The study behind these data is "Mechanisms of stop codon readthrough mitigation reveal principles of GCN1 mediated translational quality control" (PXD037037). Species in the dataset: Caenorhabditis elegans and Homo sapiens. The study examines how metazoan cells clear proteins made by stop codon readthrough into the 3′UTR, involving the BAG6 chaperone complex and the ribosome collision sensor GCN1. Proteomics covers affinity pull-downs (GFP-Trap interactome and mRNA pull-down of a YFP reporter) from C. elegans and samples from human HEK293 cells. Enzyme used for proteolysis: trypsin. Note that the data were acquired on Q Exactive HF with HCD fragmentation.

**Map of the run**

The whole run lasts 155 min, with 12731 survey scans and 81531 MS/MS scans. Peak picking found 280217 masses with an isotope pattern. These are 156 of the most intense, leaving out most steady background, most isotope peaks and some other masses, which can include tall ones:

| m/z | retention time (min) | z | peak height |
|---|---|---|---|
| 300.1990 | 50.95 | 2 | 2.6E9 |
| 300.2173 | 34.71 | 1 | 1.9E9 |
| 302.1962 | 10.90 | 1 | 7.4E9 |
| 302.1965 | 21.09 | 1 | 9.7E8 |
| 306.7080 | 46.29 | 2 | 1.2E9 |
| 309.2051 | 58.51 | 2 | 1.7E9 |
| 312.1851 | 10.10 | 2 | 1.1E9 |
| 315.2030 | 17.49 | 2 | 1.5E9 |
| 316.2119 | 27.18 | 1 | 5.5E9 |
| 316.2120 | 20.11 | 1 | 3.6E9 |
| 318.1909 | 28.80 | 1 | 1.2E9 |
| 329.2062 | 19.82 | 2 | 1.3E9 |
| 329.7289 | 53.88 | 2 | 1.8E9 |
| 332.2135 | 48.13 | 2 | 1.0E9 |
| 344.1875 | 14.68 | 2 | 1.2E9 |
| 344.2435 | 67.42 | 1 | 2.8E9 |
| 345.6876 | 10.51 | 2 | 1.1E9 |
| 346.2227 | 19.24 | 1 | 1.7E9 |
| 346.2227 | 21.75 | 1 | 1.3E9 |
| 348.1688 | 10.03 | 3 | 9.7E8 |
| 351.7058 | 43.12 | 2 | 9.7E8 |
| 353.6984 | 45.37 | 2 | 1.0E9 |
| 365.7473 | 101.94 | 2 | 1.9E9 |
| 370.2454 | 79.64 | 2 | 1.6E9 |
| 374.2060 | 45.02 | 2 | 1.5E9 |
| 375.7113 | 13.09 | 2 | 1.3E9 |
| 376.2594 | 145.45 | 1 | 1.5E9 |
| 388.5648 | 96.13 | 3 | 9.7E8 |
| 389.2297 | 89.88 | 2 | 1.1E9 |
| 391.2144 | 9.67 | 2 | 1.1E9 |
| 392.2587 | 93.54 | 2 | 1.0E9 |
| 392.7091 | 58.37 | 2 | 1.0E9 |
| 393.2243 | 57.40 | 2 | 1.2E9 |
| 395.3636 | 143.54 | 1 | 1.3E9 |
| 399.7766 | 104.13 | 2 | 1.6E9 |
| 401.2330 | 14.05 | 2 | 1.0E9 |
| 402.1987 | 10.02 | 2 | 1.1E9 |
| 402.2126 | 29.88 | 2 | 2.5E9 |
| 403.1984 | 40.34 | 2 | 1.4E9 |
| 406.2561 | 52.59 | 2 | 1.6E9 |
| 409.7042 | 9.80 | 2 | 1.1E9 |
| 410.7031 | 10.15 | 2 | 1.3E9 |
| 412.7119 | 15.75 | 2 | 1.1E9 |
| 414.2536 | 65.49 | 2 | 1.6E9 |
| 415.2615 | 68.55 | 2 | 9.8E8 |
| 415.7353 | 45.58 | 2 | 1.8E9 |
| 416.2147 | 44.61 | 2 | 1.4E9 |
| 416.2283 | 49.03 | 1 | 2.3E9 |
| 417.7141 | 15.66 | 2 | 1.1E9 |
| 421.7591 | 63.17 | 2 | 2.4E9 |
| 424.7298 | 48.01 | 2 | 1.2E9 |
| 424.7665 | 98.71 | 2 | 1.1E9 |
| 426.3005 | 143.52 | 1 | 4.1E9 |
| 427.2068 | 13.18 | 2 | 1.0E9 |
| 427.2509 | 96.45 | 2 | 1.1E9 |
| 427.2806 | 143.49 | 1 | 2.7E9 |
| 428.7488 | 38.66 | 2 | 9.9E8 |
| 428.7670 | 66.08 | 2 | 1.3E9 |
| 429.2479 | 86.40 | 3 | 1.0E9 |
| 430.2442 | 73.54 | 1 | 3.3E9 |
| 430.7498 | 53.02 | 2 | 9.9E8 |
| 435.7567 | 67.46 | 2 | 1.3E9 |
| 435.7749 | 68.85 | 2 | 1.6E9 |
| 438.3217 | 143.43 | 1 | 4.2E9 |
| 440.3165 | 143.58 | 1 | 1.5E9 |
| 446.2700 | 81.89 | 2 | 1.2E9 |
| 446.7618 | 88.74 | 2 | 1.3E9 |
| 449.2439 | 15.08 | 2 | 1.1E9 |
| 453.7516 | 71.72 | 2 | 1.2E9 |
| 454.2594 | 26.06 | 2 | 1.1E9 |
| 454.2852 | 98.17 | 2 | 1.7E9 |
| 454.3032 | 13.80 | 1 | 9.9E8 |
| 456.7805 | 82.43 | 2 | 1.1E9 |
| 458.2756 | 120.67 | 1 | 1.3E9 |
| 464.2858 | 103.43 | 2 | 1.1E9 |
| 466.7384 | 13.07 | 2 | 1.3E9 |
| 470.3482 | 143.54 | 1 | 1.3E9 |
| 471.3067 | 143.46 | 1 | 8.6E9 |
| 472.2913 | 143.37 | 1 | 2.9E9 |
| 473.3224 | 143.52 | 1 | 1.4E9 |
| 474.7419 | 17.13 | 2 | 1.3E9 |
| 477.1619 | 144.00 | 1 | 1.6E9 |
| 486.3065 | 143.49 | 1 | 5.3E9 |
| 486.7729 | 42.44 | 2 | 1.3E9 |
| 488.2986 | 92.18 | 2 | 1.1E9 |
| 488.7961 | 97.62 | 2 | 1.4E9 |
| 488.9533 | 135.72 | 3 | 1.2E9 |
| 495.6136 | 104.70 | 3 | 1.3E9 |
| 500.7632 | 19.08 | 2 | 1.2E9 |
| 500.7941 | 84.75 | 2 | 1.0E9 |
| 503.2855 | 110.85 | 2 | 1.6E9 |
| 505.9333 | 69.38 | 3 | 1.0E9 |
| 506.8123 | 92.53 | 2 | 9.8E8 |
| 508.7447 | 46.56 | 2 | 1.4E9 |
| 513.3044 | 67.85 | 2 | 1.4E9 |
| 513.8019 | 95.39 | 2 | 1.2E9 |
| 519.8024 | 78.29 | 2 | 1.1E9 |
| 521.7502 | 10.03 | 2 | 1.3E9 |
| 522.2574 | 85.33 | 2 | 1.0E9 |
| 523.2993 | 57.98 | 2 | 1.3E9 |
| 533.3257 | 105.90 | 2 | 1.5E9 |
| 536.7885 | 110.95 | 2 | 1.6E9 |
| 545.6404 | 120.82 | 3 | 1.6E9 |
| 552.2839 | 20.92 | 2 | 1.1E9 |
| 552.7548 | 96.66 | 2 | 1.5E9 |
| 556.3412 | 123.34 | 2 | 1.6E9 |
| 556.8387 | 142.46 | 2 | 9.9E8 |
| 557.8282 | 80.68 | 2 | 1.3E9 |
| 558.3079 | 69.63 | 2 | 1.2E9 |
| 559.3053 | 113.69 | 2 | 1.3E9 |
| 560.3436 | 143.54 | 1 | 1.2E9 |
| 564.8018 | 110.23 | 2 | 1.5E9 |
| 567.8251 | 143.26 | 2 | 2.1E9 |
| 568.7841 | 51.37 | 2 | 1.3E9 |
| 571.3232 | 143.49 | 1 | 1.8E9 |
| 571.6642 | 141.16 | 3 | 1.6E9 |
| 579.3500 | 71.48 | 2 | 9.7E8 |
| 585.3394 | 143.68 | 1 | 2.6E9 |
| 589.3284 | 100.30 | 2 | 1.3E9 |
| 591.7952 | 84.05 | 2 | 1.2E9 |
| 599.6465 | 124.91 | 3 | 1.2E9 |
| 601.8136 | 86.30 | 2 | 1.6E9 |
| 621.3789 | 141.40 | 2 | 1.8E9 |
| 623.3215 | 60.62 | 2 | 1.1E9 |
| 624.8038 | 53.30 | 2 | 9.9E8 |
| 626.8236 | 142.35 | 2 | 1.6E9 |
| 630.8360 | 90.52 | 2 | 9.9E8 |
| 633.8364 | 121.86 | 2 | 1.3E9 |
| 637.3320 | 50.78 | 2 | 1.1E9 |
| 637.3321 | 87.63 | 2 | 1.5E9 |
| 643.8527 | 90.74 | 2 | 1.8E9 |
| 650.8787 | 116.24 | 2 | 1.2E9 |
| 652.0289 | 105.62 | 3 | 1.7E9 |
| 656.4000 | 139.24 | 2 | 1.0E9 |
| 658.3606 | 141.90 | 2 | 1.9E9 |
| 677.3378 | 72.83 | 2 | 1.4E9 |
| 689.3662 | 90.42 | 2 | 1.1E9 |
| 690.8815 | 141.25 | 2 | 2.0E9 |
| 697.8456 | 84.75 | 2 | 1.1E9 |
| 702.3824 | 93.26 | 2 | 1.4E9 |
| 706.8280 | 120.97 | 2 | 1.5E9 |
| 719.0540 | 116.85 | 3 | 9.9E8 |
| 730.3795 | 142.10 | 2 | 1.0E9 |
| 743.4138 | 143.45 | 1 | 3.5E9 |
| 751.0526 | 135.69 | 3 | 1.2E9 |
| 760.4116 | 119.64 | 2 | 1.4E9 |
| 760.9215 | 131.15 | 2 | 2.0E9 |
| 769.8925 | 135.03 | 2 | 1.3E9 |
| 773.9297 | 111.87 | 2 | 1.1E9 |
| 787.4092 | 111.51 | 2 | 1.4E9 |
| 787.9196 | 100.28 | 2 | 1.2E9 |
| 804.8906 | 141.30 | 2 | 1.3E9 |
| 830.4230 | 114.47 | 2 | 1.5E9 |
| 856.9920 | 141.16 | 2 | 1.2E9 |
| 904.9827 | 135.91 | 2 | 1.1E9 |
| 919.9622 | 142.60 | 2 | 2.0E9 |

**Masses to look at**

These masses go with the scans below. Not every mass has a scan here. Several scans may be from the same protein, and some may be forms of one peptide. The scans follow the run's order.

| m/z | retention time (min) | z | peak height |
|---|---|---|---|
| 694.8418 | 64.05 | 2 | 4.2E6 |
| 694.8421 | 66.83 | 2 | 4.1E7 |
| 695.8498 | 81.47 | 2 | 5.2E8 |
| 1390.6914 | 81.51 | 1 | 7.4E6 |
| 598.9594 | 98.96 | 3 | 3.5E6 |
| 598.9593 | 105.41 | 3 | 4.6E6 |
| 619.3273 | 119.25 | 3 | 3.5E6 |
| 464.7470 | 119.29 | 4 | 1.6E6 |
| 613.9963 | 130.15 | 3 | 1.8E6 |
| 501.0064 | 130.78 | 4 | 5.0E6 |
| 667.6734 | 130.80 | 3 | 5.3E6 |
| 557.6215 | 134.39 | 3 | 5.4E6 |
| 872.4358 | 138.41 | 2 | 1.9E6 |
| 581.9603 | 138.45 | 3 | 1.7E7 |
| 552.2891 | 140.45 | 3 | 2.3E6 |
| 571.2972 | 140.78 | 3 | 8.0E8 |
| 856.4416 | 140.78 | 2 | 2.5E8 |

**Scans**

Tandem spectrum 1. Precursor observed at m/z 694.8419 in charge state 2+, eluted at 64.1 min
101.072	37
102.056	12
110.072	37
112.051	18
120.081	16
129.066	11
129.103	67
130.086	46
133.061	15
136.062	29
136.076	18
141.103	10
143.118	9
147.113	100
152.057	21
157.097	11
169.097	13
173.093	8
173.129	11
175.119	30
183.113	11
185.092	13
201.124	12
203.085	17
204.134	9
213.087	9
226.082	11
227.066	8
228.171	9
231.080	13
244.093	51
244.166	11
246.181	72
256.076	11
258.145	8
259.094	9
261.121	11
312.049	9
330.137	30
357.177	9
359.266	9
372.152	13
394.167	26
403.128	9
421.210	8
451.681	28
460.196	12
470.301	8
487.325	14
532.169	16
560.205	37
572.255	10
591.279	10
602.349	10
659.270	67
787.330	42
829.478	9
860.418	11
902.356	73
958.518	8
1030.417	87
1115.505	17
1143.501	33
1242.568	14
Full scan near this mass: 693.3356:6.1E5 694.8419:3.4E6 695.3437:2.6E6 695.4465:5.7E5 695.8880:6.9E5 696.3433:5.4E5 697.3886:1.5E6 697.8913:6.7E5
Fragment annotation: 147.113 (y1), 246.181 (y2), 359.266 (y3), 487.325 (y4), 602.349 (y5), 829.478 (y7), 958.518 (y8), 231.080 (b2), 560.205 (b5), 659.270 (b6), 787.330 (b7), 902.356 (b8), 1030.417 (b9), 1143.501 (b10), 1242.568 (b11), 129.103 (y1-H2O), 130.086 (y1-NH3), 228.171 (y2-H2O), 470.301 (y4-NH3), 203.085 (a2), 1115.505 (a10), 244.093 (internal QD), 259.094 (internal EE), 357.177 (internal EVQ), 372.152 (internal QDQ), 101.072 (Imm-Q), 102.056 (Imm-E)
Peptide call: M[Oxidation]T[Dehydrated]AEEVQDQIVK
Chance of being right: 0.70
Other possibilities: M[Oxidation]TAE[Dehydrated]EVQDQIVK (0.20)
Positional isomers that this scan does not fully resolve.

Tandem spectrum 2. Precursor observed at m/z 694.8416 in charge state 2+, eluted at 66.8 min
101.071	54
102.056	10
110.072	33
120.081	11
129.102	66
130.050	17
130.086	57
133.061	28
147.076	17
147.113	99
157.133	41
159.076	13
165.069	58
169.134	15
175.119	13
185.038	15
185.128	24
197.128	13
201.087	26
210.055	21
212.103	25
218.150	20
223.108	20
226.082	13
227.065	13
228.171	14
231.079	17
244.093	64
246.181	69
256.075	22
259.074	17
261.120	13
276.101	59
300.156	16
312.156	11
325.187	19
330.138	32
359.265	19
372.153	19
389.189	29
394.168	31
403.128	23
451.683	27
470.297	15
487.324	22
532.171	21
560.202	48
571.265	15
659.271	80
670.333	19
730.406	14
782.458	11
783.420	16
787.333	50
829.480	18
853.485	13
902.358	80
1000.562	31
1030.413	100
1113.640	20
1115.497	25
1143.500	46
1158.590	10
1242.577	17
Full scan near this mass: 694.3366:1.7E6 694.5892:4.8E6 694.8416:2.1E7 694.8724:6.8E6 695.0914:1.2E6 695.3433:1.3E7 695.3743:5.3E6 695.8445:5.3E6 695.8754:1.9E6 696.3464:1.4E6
Fragment annotation: 147.113 (y1), 246.181 (y2), 359.265 (y3), 487.324 (y4), 730.406 (y6), 829.480 (y7), 1158.590 (y10), 231.079 (b2), 560.202 (b5), 659.271 (b6), 787.333 (b7), 902.358 (b8), 1030.413 (b9), 1143.500 (b10), 1242.577 (b11), 129.102 (y1-H2O), 130.086 (y1-NH3), 228.171 (y2-H2O), 470.297 (y4-NH3), 1115.497 (a10), 201.087 (internal AE), 244.093 (internal QD), 372.153 (internal QDQ), 101.071 (Imm-Q), 102.056 (Imm-E)
Peptide call: M[Oxidation]T[Dehydrated]AEEVQDQIVK
Chance of being right: 0.85
Other possibilities: none of these (0.15)

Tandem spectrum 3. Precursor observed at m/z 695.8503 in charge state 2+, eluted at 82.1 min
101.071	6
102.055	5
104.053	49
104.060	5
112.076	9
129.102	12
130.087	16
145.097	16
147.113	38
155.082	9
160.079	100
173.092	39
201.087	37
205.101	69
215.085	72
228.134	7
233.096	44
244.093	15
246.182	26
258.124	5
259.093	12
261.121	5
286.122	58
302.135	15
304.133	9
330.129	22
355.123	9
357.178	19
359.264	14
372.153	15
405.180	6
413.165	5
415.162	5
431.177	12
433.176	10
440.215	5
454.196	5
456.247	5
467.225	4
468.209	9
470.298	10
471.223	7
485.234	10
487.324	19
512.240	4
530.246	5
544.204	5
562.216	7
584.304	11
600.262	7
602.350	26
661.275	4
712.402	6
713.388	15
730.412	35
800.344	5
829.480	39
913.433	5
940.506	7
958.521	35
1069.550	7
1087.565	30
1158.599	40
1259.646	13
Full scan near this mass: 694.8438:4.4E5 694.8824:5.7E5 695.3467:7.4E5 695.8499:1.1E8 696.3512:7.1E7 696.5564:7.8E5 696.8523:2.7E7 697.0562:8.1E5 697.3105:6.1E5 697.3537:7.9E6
Relative to scan 2, the neutral mass is about 2.02 Da heavier. Shared peaks include scan 2's y1, y2, y3, y4, y6, y7 and y10. Shifted by that mass: scan 2's b2 to 233.096, b5 to 562.216.
Fragment annotation: 147.113 (y1), 246.182 (y2), 359.264 (y3), 487.324 (y4), 602.350 (y5), 730.412 (y6), 829.480 (y7), 958.521 (y8), 1087.565 (y9), 1158.599 (y10), 1259.646 (y11), 233.096 (b2), 304.133 (b3), 433.176 (b4), 562.216 (b5), 129.102 (y1-H2O), 130.087 (y1-NH3), 470.298 (y4-NH3), 712.402 (y6-H2O), 713.388 (y6-NH3), 940.506 (y8-H2O), 1069.550 (y9-H2O), 215.085 (b2-H2O), 286.122 (b3-H2O), 415.162 (b4-H2O), 544.204 (b5-H2O), 205.101 (a2), 405.180 (a4), 145.097 (internal TA-CO), 155.082 (internal TA-H2O), 173.092 (internal TA), 201.087 (internal AE), 228.134 (internal VQ), 244.093 (internal QD), 259.093 (internal EE), 302.135 (internal TAE), 330.129 (internal AEE), 357.178 (internal EVQ), 372.153 (internal QDQ), 431.177 (internal TAEE), 456.247 (internal DQIV), 471.223 (internal VQDQ), 485.234 (internal QDQI), 101.071 (Imm-Q), 102.055 (Imm-E), 104.053 (Imm-M)
Peptide call: MTAEEVQDQIVK
Chance of being right: 0.99

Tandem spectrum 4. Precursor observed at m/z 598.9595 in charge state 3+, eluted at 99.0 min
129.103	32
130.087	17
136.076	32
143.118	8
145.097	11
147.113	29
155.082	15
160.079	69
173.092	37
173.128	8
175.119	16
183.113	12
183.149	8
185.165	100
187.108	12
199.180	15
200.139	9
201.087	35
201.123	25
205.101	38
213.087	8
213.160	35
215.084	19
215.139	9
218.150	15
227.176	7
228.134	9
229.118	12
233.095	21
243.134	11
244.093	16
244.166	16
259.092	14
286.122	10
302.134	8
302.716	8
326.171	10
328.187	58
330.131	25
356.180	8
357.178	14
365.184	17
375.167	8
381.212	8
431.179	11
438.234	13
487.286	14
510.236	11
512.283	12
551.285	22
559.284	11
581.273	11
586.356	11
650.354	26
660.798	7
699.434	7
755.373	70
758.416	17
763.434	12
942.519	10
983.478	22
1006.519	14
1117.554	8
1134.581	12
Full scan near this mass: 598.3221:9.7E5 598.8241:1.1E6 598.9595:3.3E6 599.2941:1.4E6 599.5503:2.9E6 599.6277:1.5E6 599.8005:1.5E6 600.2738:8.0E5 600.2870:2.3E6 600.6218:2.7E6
Compared with scan 3, the neutral mass is about 404.17 Da heavier. The peaks in common include scan 3's b2 and y1. Shifted by that mass: that scan's y2 to 650.354 (y5 here), y3 to 763.434 (y6 here), y5 to 1006.519 (y8 here), y6 to 1134.581 (y9 here).
Fragment annotation: 147.113 (y1), 218.150 (y2), 365.184 (y3), 551.285 (y4), 650.354 (y5), 763.434 (y6), 1006.519 (y8), 1134.581 (y9), 233.095 (b2), 129.103 (y1-H2O), 130.087 (y1-NH3), 200.139 (y2-H2O), 201.123 (y2-NH3), 487.286 (y4-CH4SO), 586.356 (y5-CH4SO), 942.519 (y8-CH4SO), 1117.554 (y9-NH3), 559.284 (y9-NH3++), 215.084 (b2-H2O), 286.122 (b3-H2O), 205.101 (a2), 302.134 (internal TAE), 330.131 (internal AEE), 357.178 (internal EVQ), 431.179 (internal TAEE)
Peptide call: MTAEEVQDQIVK[Carboxymethyl]M[Oxidation]AK
Chance of being right: 0.75
Other possibilities: none of these (0.25)

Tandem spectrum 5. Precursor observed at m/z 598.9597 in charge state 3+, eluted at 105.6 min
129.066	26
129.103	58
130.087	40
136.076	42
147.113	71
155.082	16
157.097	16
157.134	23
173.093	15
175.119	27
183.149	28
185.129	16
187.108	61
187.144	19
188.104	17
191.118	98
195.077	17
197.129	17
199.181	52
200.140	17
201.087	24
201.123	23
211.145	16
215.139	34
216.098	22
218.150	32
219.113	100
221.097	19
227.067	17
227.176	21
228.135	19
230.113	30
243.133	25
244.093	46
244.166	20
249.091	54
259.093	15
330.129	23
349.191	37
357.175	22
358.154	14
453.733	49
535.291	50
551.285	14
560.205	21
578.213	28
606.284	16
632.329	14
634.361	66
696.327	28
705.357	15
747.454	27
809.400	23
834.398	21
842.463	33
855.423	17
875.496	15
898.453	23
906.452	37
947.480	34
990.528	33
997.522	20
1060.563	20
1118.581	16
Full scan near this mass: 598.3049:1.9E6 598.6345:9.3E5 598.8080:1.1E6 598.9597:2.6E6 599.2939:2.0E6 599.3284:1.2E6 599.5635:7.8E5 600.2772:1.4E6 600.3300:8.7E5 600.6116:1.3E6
Fragment annotation: 147.113 (y1), 218.150 (y2), 349.191 (y3), 535.291 (y4), 634.361 (y5), 875.496 (y7), 990.528 (y8), 1118.581 (y9), 249.091 (b2), 578.213 (b5), 129.103 (y1-H2O), 130.087 (y1-NH3), 200.140 (y2-H2O), 201.123 (y2-NH3), 551.285 (y9-NH3++), 560.205 (b5-H2O), 221.097 (a2), 330.129 (internal AEE), 357.175 (internal EVQ)
Peptide call: M[Oxidation]TAEEVQDQIVK[Carboxymethyl]MAK
Chance of being right: 0.75
Other possibilities: none of these (0.25)

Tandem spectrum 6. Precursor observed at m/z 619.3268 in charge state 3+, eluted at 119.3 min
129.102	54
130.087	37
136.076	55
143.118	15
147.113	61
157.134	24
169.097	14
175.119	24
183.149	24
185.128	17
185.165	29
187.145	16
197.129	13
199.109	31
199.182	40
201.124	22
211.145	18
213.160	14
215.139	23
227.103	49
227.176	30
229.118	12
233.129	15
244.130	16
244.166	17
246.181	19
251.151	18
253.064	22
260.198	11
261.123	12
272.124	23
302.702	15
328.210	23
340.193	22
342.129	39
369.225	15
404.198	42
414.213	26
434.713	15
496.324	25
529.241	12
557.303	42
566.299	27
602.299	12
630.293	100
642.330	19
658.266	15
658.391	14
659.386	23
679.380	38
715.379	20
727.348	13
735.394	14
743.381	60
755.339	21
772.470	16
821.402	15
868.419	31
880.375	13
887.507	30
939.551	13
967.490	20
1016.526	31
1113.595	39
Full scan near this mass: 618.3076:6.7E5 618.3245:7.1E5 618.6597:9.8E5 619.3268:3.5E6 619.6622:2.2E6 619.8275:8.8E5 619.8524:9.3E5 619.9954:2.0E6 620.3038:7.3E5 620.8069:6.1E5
Fragment annotation: 147.113 (y1), 246.181 (y2), 496.324 (y4), 659.386 (y5), 772.470 (y6), 887.507 (y7), 1016.526 (y8), 1113.595 (y9), 557.303 (y9++), 404.198 (b4), 630.293 (b6), 743.381 (b7), 129.102 (y1-H2O), 130.087 (y1-NH3), 169.097 (b2-NH3), 679.380 (b7-CH4SO), 602.299 (a6), 715.379 (a7), 342.129 (internal PED), 414.213 (internal LYH), 529.241 (internal DLYH), 755.339 (internal PEDLYH), 136.076 (Imm-Y)
Peptide call: KGM[Oxidation]APELPEDLYHLVK
Chance of being right: 0.99

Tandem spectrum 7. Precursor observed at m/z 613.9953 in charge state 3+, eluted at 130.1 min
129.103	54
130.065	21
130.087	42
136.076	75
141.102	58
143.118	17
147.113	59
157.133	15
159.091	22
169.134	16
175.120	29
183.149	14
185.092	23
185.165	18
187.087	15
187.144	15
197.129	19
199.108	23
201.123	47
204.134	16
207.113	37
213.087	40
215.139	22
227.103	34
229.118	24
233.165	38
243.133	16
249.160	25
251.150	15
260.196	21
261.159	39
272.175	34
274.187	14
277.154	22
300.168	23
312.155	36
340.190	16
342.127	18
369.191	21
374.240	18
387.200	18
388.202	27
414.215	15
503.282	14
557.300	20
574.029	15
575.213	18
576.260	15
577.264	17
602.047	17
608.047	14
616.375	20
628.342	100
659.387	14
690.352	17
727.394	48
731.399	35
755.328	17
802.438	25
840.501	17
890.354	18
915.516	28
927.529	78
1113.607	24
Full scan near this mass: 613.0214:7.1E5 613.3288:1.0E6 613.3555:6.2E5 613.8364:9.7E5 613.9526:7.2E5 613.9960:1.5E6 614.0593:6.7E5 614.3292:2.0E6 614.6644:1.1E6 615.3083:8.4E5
Against scan 6, the neutral mass is about 15.99 Da lighter. Recurring here: scan 6's y1, y5, y9 and y9++. Shifted by that mass: that scan's b4 to 388.202.
Fragment annotation: 147.113 (y1), 659.387 (y5), 1113.607 (y9), 557.300 (y9++), 388.202 (b4), 243.133 (b5++), 129.103 (y1-H2O), 130.087 (y1-NH3), 136.076 (Imm-Y)
Peptide call: KGMAPELPEDLYHLVK
Chance of being right: 0.70
Other possibilities: none of these (0.30)

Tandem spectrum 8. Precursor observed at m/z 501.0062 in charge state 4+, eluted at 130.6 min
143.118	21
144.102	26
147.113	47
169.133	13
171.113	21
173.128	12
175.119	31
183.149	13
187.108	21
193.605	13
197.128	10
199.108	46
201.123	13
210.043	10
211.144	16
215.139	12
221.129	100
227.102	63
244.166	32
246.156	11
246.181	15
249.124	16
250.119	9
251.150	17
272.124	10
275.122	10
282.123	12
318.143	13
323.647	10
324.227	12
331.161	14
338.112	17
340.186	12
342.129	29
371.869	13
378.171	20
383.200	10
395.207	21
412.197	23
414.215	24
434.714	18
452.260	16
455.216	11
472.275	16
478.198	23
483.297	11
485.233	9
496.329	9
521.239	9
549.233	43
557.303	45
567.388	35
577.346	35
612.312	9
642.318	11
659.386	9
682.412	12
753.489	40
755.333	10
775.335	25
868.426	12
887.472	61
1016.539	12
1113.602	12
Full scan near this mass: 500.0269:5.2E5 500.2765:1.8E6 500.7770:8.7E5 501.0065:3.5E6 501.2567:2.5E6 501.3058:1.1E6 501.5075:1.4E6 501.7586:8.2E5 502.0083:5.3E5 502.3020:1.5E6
Compared with scan 6, this peptide measures about 145.04 Da heavier. The peaks in common include scan 6's y1, y2, y4, y5, y8, y9 and y9++. Shifted by that mass: that scan's b4 to 549.233 (b5 here), b6 to 775.335 (b7 here).
Fragment annotation: 147.113 (y1), 246.181 (y2), 496.329 (y4), 659.386 (y5), 1016.539 (y8), 1113.602 (y9), 557.303 (y9++), 371.869 (y9+++), 331.161 (b3), 478.198 (b4), 549.233 (b5), 275.122 (b5++), 323.647 (b6++), 775.335 (b7), 485.233 (b5-CH4SO), 521.239 (a5), 340.186 (internal PEL), 342.129 (internal PED), 414.215 (internal LYH), 455.216 (internal LPED), 755.333 (internal PEDLYH)
Peptide call: SK[Carboxymethyl]GM[Oxidation]APELPEDLYHLVK
Chance of being right: 0.70
Other possibilities: none of these (0.30)

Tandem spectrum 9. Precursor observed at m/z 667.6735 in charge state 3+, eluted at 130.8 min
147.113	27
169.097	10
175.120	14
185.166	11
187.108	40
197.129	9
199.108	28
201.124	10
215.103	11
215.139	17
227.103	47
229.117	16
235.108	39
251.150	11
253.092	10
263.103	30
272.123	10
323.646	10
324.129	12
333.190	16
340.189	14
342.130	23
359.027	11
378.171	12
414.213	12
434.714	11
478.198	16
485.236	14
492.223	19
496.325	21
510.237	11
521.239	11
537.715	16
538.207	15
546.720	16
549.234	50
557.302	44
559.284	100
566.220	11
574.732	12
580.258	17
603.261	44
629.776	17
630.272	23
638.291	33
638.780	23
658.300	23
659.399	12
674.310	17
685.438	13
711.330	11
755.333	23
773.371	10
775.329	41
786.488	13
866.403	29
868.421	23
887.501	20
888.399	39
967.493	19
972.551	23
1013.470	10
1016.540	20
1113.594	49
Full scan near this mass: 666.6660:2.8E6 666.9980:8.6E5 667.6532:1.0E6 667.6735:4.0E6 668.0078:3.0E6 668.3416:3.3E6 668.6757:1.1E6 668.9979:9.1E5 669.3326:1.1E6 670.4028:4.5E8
Relative to scan 6, this peptide measures about 145.04 Da heavier. Shared peaks include scan 6's y1, y4, y7, y8, y9 and y9++. Shifted by that mass: scan 6's b4 to 549.234 (b5 here), b6 to 775.329 (b7 here).
Fragment annotation: 147.113 (y1), 496.325 (y4), 887.501 (y7), 1016.540 (y8), 1113.594 (y9), 557.302 (y9++), 478.198 (b4), 549.234 (b5), 323.646 (b6++), 775.329 (b7), 485.236 (b5-CH4SO), 711.330 (b7-CH4SO), 521.239 (a5), 340.189 (internal PEL), 342.130 (internal PED), 414.213 (internal LYH), 755.333 (internal PEDLYH)
Peptide call: SK[Carboxymethyl]GM[Oxidation]APELPEDLYHLVK
Chance of being right: 0.70
Other possibilities: none of these (0.30)

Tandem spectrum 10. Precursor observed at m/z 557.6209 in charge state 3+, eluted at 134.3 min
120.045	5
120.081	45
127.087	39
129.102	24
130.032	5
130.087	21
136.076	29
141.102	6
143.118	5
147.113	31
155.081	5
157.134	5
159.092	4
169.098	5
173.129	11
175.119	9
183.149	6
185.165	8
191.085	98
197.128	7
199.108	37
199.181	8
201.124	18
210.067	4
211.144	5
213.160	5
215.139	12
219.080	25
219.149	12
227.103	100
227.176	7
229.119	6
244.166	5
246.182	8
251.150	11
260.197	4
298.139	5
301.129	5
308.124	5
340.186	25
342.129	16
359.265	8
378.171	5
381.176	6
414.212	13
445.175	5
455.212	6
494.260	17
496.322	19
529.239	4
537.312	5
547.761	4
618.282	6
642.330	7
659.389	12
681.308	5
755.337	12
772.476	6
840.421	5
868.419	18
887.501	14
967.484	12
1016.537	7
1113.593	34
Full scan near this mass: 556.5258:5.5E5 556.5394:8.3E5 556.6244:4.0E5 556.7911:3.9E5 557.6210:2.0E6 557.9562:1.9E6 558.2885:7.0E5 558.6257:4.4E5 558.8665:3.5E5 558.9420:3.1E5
Relative to scan 6, the neutral mass is about 185.12 Da lighter. Shared peaks include that scan's y1, y2, y4, y5, y6, y7, y8 and y9. Shifted by that mass: that scan's b4 to 219.080 (b2 here), b6 to 445.175 (b4 here).
Fragment annotation: 147.113 (y1), 246.182 (y2), 359.265 (y3), 496.322 (y4), 659.389 (y5), 772.476 (y6), 887.501 (y7), 1016.537 (y8), 1113.593 (y9), 219.080 (b2), 445.175 (b4), 129.102 (y1-H2O), 130.087 (y1-NH3), 155.081 (b2-CH4SO), 381.176 (b4-CH4SO), 494.260 (b5-CH4SO), 191.085 (a2), 298.139 (internal APE), 340.186 (internal PEL), 342.129 (internal PED), 414.212 (internal LYH), 455.212 (internal LPED), 529.239 (internal DLYH), 618.282 (internal PEDLY), 681.308 (internal PELPED), 755.337 (internal PEDLYH), 136.076 (Imm-Y)
Peptide call: M[Oxidation]APELPEDLYHLVK
Chance of being right: 0.98

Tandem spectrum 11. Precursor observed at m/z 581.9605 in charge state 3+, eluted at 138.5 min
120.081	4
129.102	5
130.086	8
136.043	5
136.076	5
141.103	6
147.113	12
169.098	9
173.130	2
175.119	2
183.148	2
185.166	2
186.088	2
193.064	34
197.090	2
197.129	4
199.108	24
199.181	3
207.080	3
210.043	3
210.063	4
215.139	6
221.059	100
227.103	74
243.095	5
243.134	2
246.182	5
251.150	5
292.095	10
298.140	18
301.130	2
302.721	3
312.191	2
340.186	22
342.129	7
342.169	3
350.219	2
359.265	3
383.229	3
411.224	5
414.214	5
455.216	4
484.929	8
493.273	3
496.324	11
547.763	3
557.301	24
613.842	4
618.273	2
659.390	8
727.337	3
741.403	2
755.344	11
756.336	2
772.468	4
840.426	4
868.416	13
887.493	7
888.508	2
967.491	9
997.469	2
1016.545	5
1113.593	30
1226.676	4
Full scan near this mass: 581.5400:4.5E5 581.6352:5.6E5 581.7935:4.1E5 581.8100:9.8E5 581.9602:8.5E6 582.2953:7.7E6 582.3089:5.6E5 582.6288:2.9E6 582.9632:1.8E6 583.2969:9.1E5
Against scan 10, this peptide measures about 73.02 Da heavier. Shared peaks include that scan's y2, y3, y4, y5, y6, y7, y8 and y9. Moved by the same mass: scan 10's b2 to 292.095 (b3 here).
Fragment annotation: 147.113 (y1), 246.182 (y2), 359.265 (y3), 496.324 (y4), 659.390 (y5), 772.468 (y6), 887.493 (y7), 1016.545 (y8), 1113.593 (y9), 557.301 (y9++), 1226.676 (y10), 613.842 (y10++), 484.929 (y12+++), 221.059 (b2), 292.095 (b3), 129.102 (y1-H2O), 130.086 (y1-NH3), 193.064 (a2), 141.103 (internal AP-CO), 169.098 (internal AP), 199.108 (internal PE-CO), 215.139 (internal EL-CO), 227.103 (internal PE), 243.134 (internal EL), 251.150 (internal HL), 298.140 (internal APE), 301.130 (internal YH), 340.186 (internal PEL), 342.129 (internal PED), 350.219 (internal HLV), 411.224 (internal APEL), 414.214 (internal LYH), 455.216 (internal LPED), 618.273 (internal PEDLY), 136.076 (Imm-Y)
Peptide call: GM[Dioxidation]APELPEDLYHLVK
Chance of being right: 0.90

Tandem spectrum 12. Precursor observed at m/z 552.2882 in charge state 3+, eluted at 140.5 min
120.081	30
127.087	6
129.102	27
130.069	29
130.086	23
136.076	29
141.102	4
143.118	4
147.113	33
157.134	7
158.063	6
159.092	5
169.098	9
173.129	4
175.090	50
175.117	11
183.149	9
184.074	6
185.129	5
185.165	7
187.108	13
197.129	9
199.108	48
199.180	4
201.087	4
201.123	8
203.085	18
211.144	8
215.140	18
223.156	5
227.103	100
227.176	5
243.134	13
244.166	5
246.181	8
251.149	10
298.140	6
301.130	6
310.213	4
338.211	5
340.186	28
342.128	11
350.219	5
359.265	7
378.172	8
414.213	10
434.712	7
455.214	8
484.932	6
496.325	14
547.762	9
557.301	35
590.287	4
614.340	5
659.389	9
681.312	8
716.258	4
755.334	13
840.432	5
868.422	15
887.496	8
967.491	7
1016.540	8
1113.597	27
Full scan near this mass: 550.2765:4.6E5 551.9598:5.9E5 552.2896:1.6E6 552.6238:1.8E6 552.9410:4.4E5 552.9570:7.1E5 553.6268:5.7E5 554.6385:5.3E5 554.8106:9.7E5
Against scan 10, this peptide measures about 16.00 Da lighter. Shared peaks include scan 10's y1, y2, y3, y4, y5, y7, y8 and y9. Moved by the same mass: that scan's b2 to 203.085.
Fragment annotation: 147.113 (y1), 246.181 (y2), 359.265 (y3), 496.325 (y4), 659.389 (y5), 887.496 (y7), 1016.540 (y8), 1113.597 (y9), 557.301 (y9++), 484.932 (y12+++), 203.085 (b2), 129.102 (y1-H2O), 130.086 (y1-NH3), 175.090 (a2), 298.140 (internal APE), 340.186 (internal PEL), 342.128 (internal PED), 350.219 (internal HLV), 414.213 (internal LYH), 455.214 (internal LPED), 681.312 (internal PELPED), 755.334 (internal PEDLYH), 136.076 (Imm-Y)
Peptide call: MAPELPEDLYHLVK
Chance of being right: 0.99

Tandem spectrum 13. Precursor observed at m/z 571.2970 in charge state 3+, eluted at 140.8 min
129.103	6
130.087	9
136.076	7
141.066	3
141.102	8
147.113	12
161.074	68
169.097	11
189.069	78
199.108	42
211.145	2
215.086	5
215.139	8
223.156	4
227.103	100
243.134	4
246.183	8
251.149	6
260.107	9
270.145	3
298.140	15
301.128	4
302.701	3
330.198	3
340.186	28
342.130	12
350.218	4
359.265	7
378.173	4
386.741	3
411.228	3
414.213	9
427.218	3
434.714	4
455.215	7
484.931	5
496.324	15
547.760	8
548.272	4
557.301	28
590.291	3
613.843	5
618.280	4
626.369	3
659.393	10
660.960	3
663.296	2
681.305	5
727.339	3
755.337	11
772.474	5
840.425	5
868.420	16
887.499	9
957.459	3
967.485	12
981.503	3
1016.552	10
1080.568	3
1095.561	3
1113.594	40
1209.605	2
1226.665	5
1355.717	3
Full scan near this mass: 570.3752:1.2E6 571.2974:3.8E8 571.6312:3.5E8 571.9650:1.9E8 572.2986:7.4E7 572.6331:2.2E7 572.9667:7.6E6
Compared with scan 11, the neutral mass is about 31.99 Da lighter. Shared peaks include scan 11's y4, y5, y6, y7, y9, y9++, y10++ and y12+++. Shifted by that mass: scan 11's b2 to 189.069, b3 to 260.107.
Fragment annotation: 147.113 (y1), 246.183 (y2), 359.265 (y3), 496.324 (y4), 659.393 (y5), 330.198 (y5++), 772.474 (y6), 386.741 (y6++), 887.499 (y7), 1113.594 (y9), 557.301 (y9++), 613.843 (y10++), 1355.717 (y11), 484.931 (y12+++), 189.069 (b2), 260.107 (b3), 129.103 (y1-H2O), 130.087 (y1-NH3), 161.074 (a2), 141.102 (internal AP-CO), 169.097 (internal AP), 199.108 (internal PE-CO), 211.145 (internal LP), 215.139 (internal EL-CO), 223.156 (internal HL-CO), 227.103 (internal PE), 243.134 (internal EL), 251.149 (internal HL), 298.140 (internal APE), 301.128 (internal YH), 340.186 (internal PEL), 342.130 (internal PED), 350.218 (internal HLV), 414.213 (internal LYH), 455.215 (internal LPED), 618.280 (internal PEDLY), 681.305 (internal PELPED), 755.337 (internal PEDLYH), 136.076 (Imm-Y)
Peptide call: GMAPELPEDLYHLVK
Chance of being right: 0.99

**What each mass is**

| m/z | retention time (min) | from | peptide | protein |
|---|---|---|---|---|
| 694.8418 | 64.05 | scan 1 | M[Oxidation]T[Dehydrated]AEEVQDQIVK (site uncertain) | rps-13 |
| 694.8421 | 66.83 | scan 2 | M[Oxidation]T[Dehydrated]AEEVQDQIVK | rps-13 |
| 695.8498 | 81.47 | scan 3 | MTAEEVQDQIVK | rps-13 |
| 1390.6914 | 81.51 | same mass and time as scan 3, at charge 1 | MTAEEVQDQIVK | rps-13 |
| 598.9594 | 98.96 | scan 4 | MTAEEVQDQIVK[Carboxymethyl]M[Oxidation]AK (uncertain) | rps-13, if the peptide is right |
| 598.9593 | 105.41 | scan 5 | M[Oxidation]TAEEVQDQIVK[Carboxymethyl]MAK (uncertain) | rps-13, if the peptide is right |
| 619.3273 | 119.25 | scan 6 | KGM[Oxidation]APELPEDLYHLVK | rps-13 |
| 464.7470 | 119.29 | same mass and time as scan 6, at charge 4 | KGM[Oxidation]APELPEDLYHLVK | rps-13 |
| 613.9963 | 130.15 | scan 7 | KGMAPELPEDLYHLVK (uncertain) | rps-13, if the peptide is right |
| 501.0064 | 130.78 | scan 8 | SK[Carboxymethyl]GM[Oxidation]APELPEDLYHLVK (uncertain) | rps-13, if the peptide is right |
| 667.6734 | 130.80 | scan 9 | SK[Carboxymethyl]GM[Oxidation]APELPEDLYHLVK (uncertain) | rps-13, if the peptide is right |
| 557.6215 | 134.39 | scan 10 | M[Oxidation]APELPEDLYHLVK | rps-13 |
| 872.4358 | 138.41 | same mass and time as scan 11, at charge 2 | GM[Dioxidation]APELPEDLYHLVK | rps-13 |
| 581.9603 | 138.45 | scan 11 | GM[Dioxidation]APELPEDLYHLVK | rps-13 |
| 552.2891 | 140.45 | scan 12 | MAPELPEDLYHLVK | rps-13 |
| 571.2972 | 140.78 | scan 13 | GMAPELPEDLYHLVK | rps-13 |
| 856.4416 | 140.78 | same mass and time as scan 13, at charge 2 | GMAPELPEDLYHLVK | rps-13 |

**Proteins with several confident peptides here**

- Scans 1, 2, 3, 6, 10, 11, 12 and 13: 4 peptides of Small ribosomal subunit protein uS15 (rps-13, P51404). These scans cover residues 28-39 and 78-93 of its 151 residues. Scans 4, 5, 7, 8 and 9 may belong here too.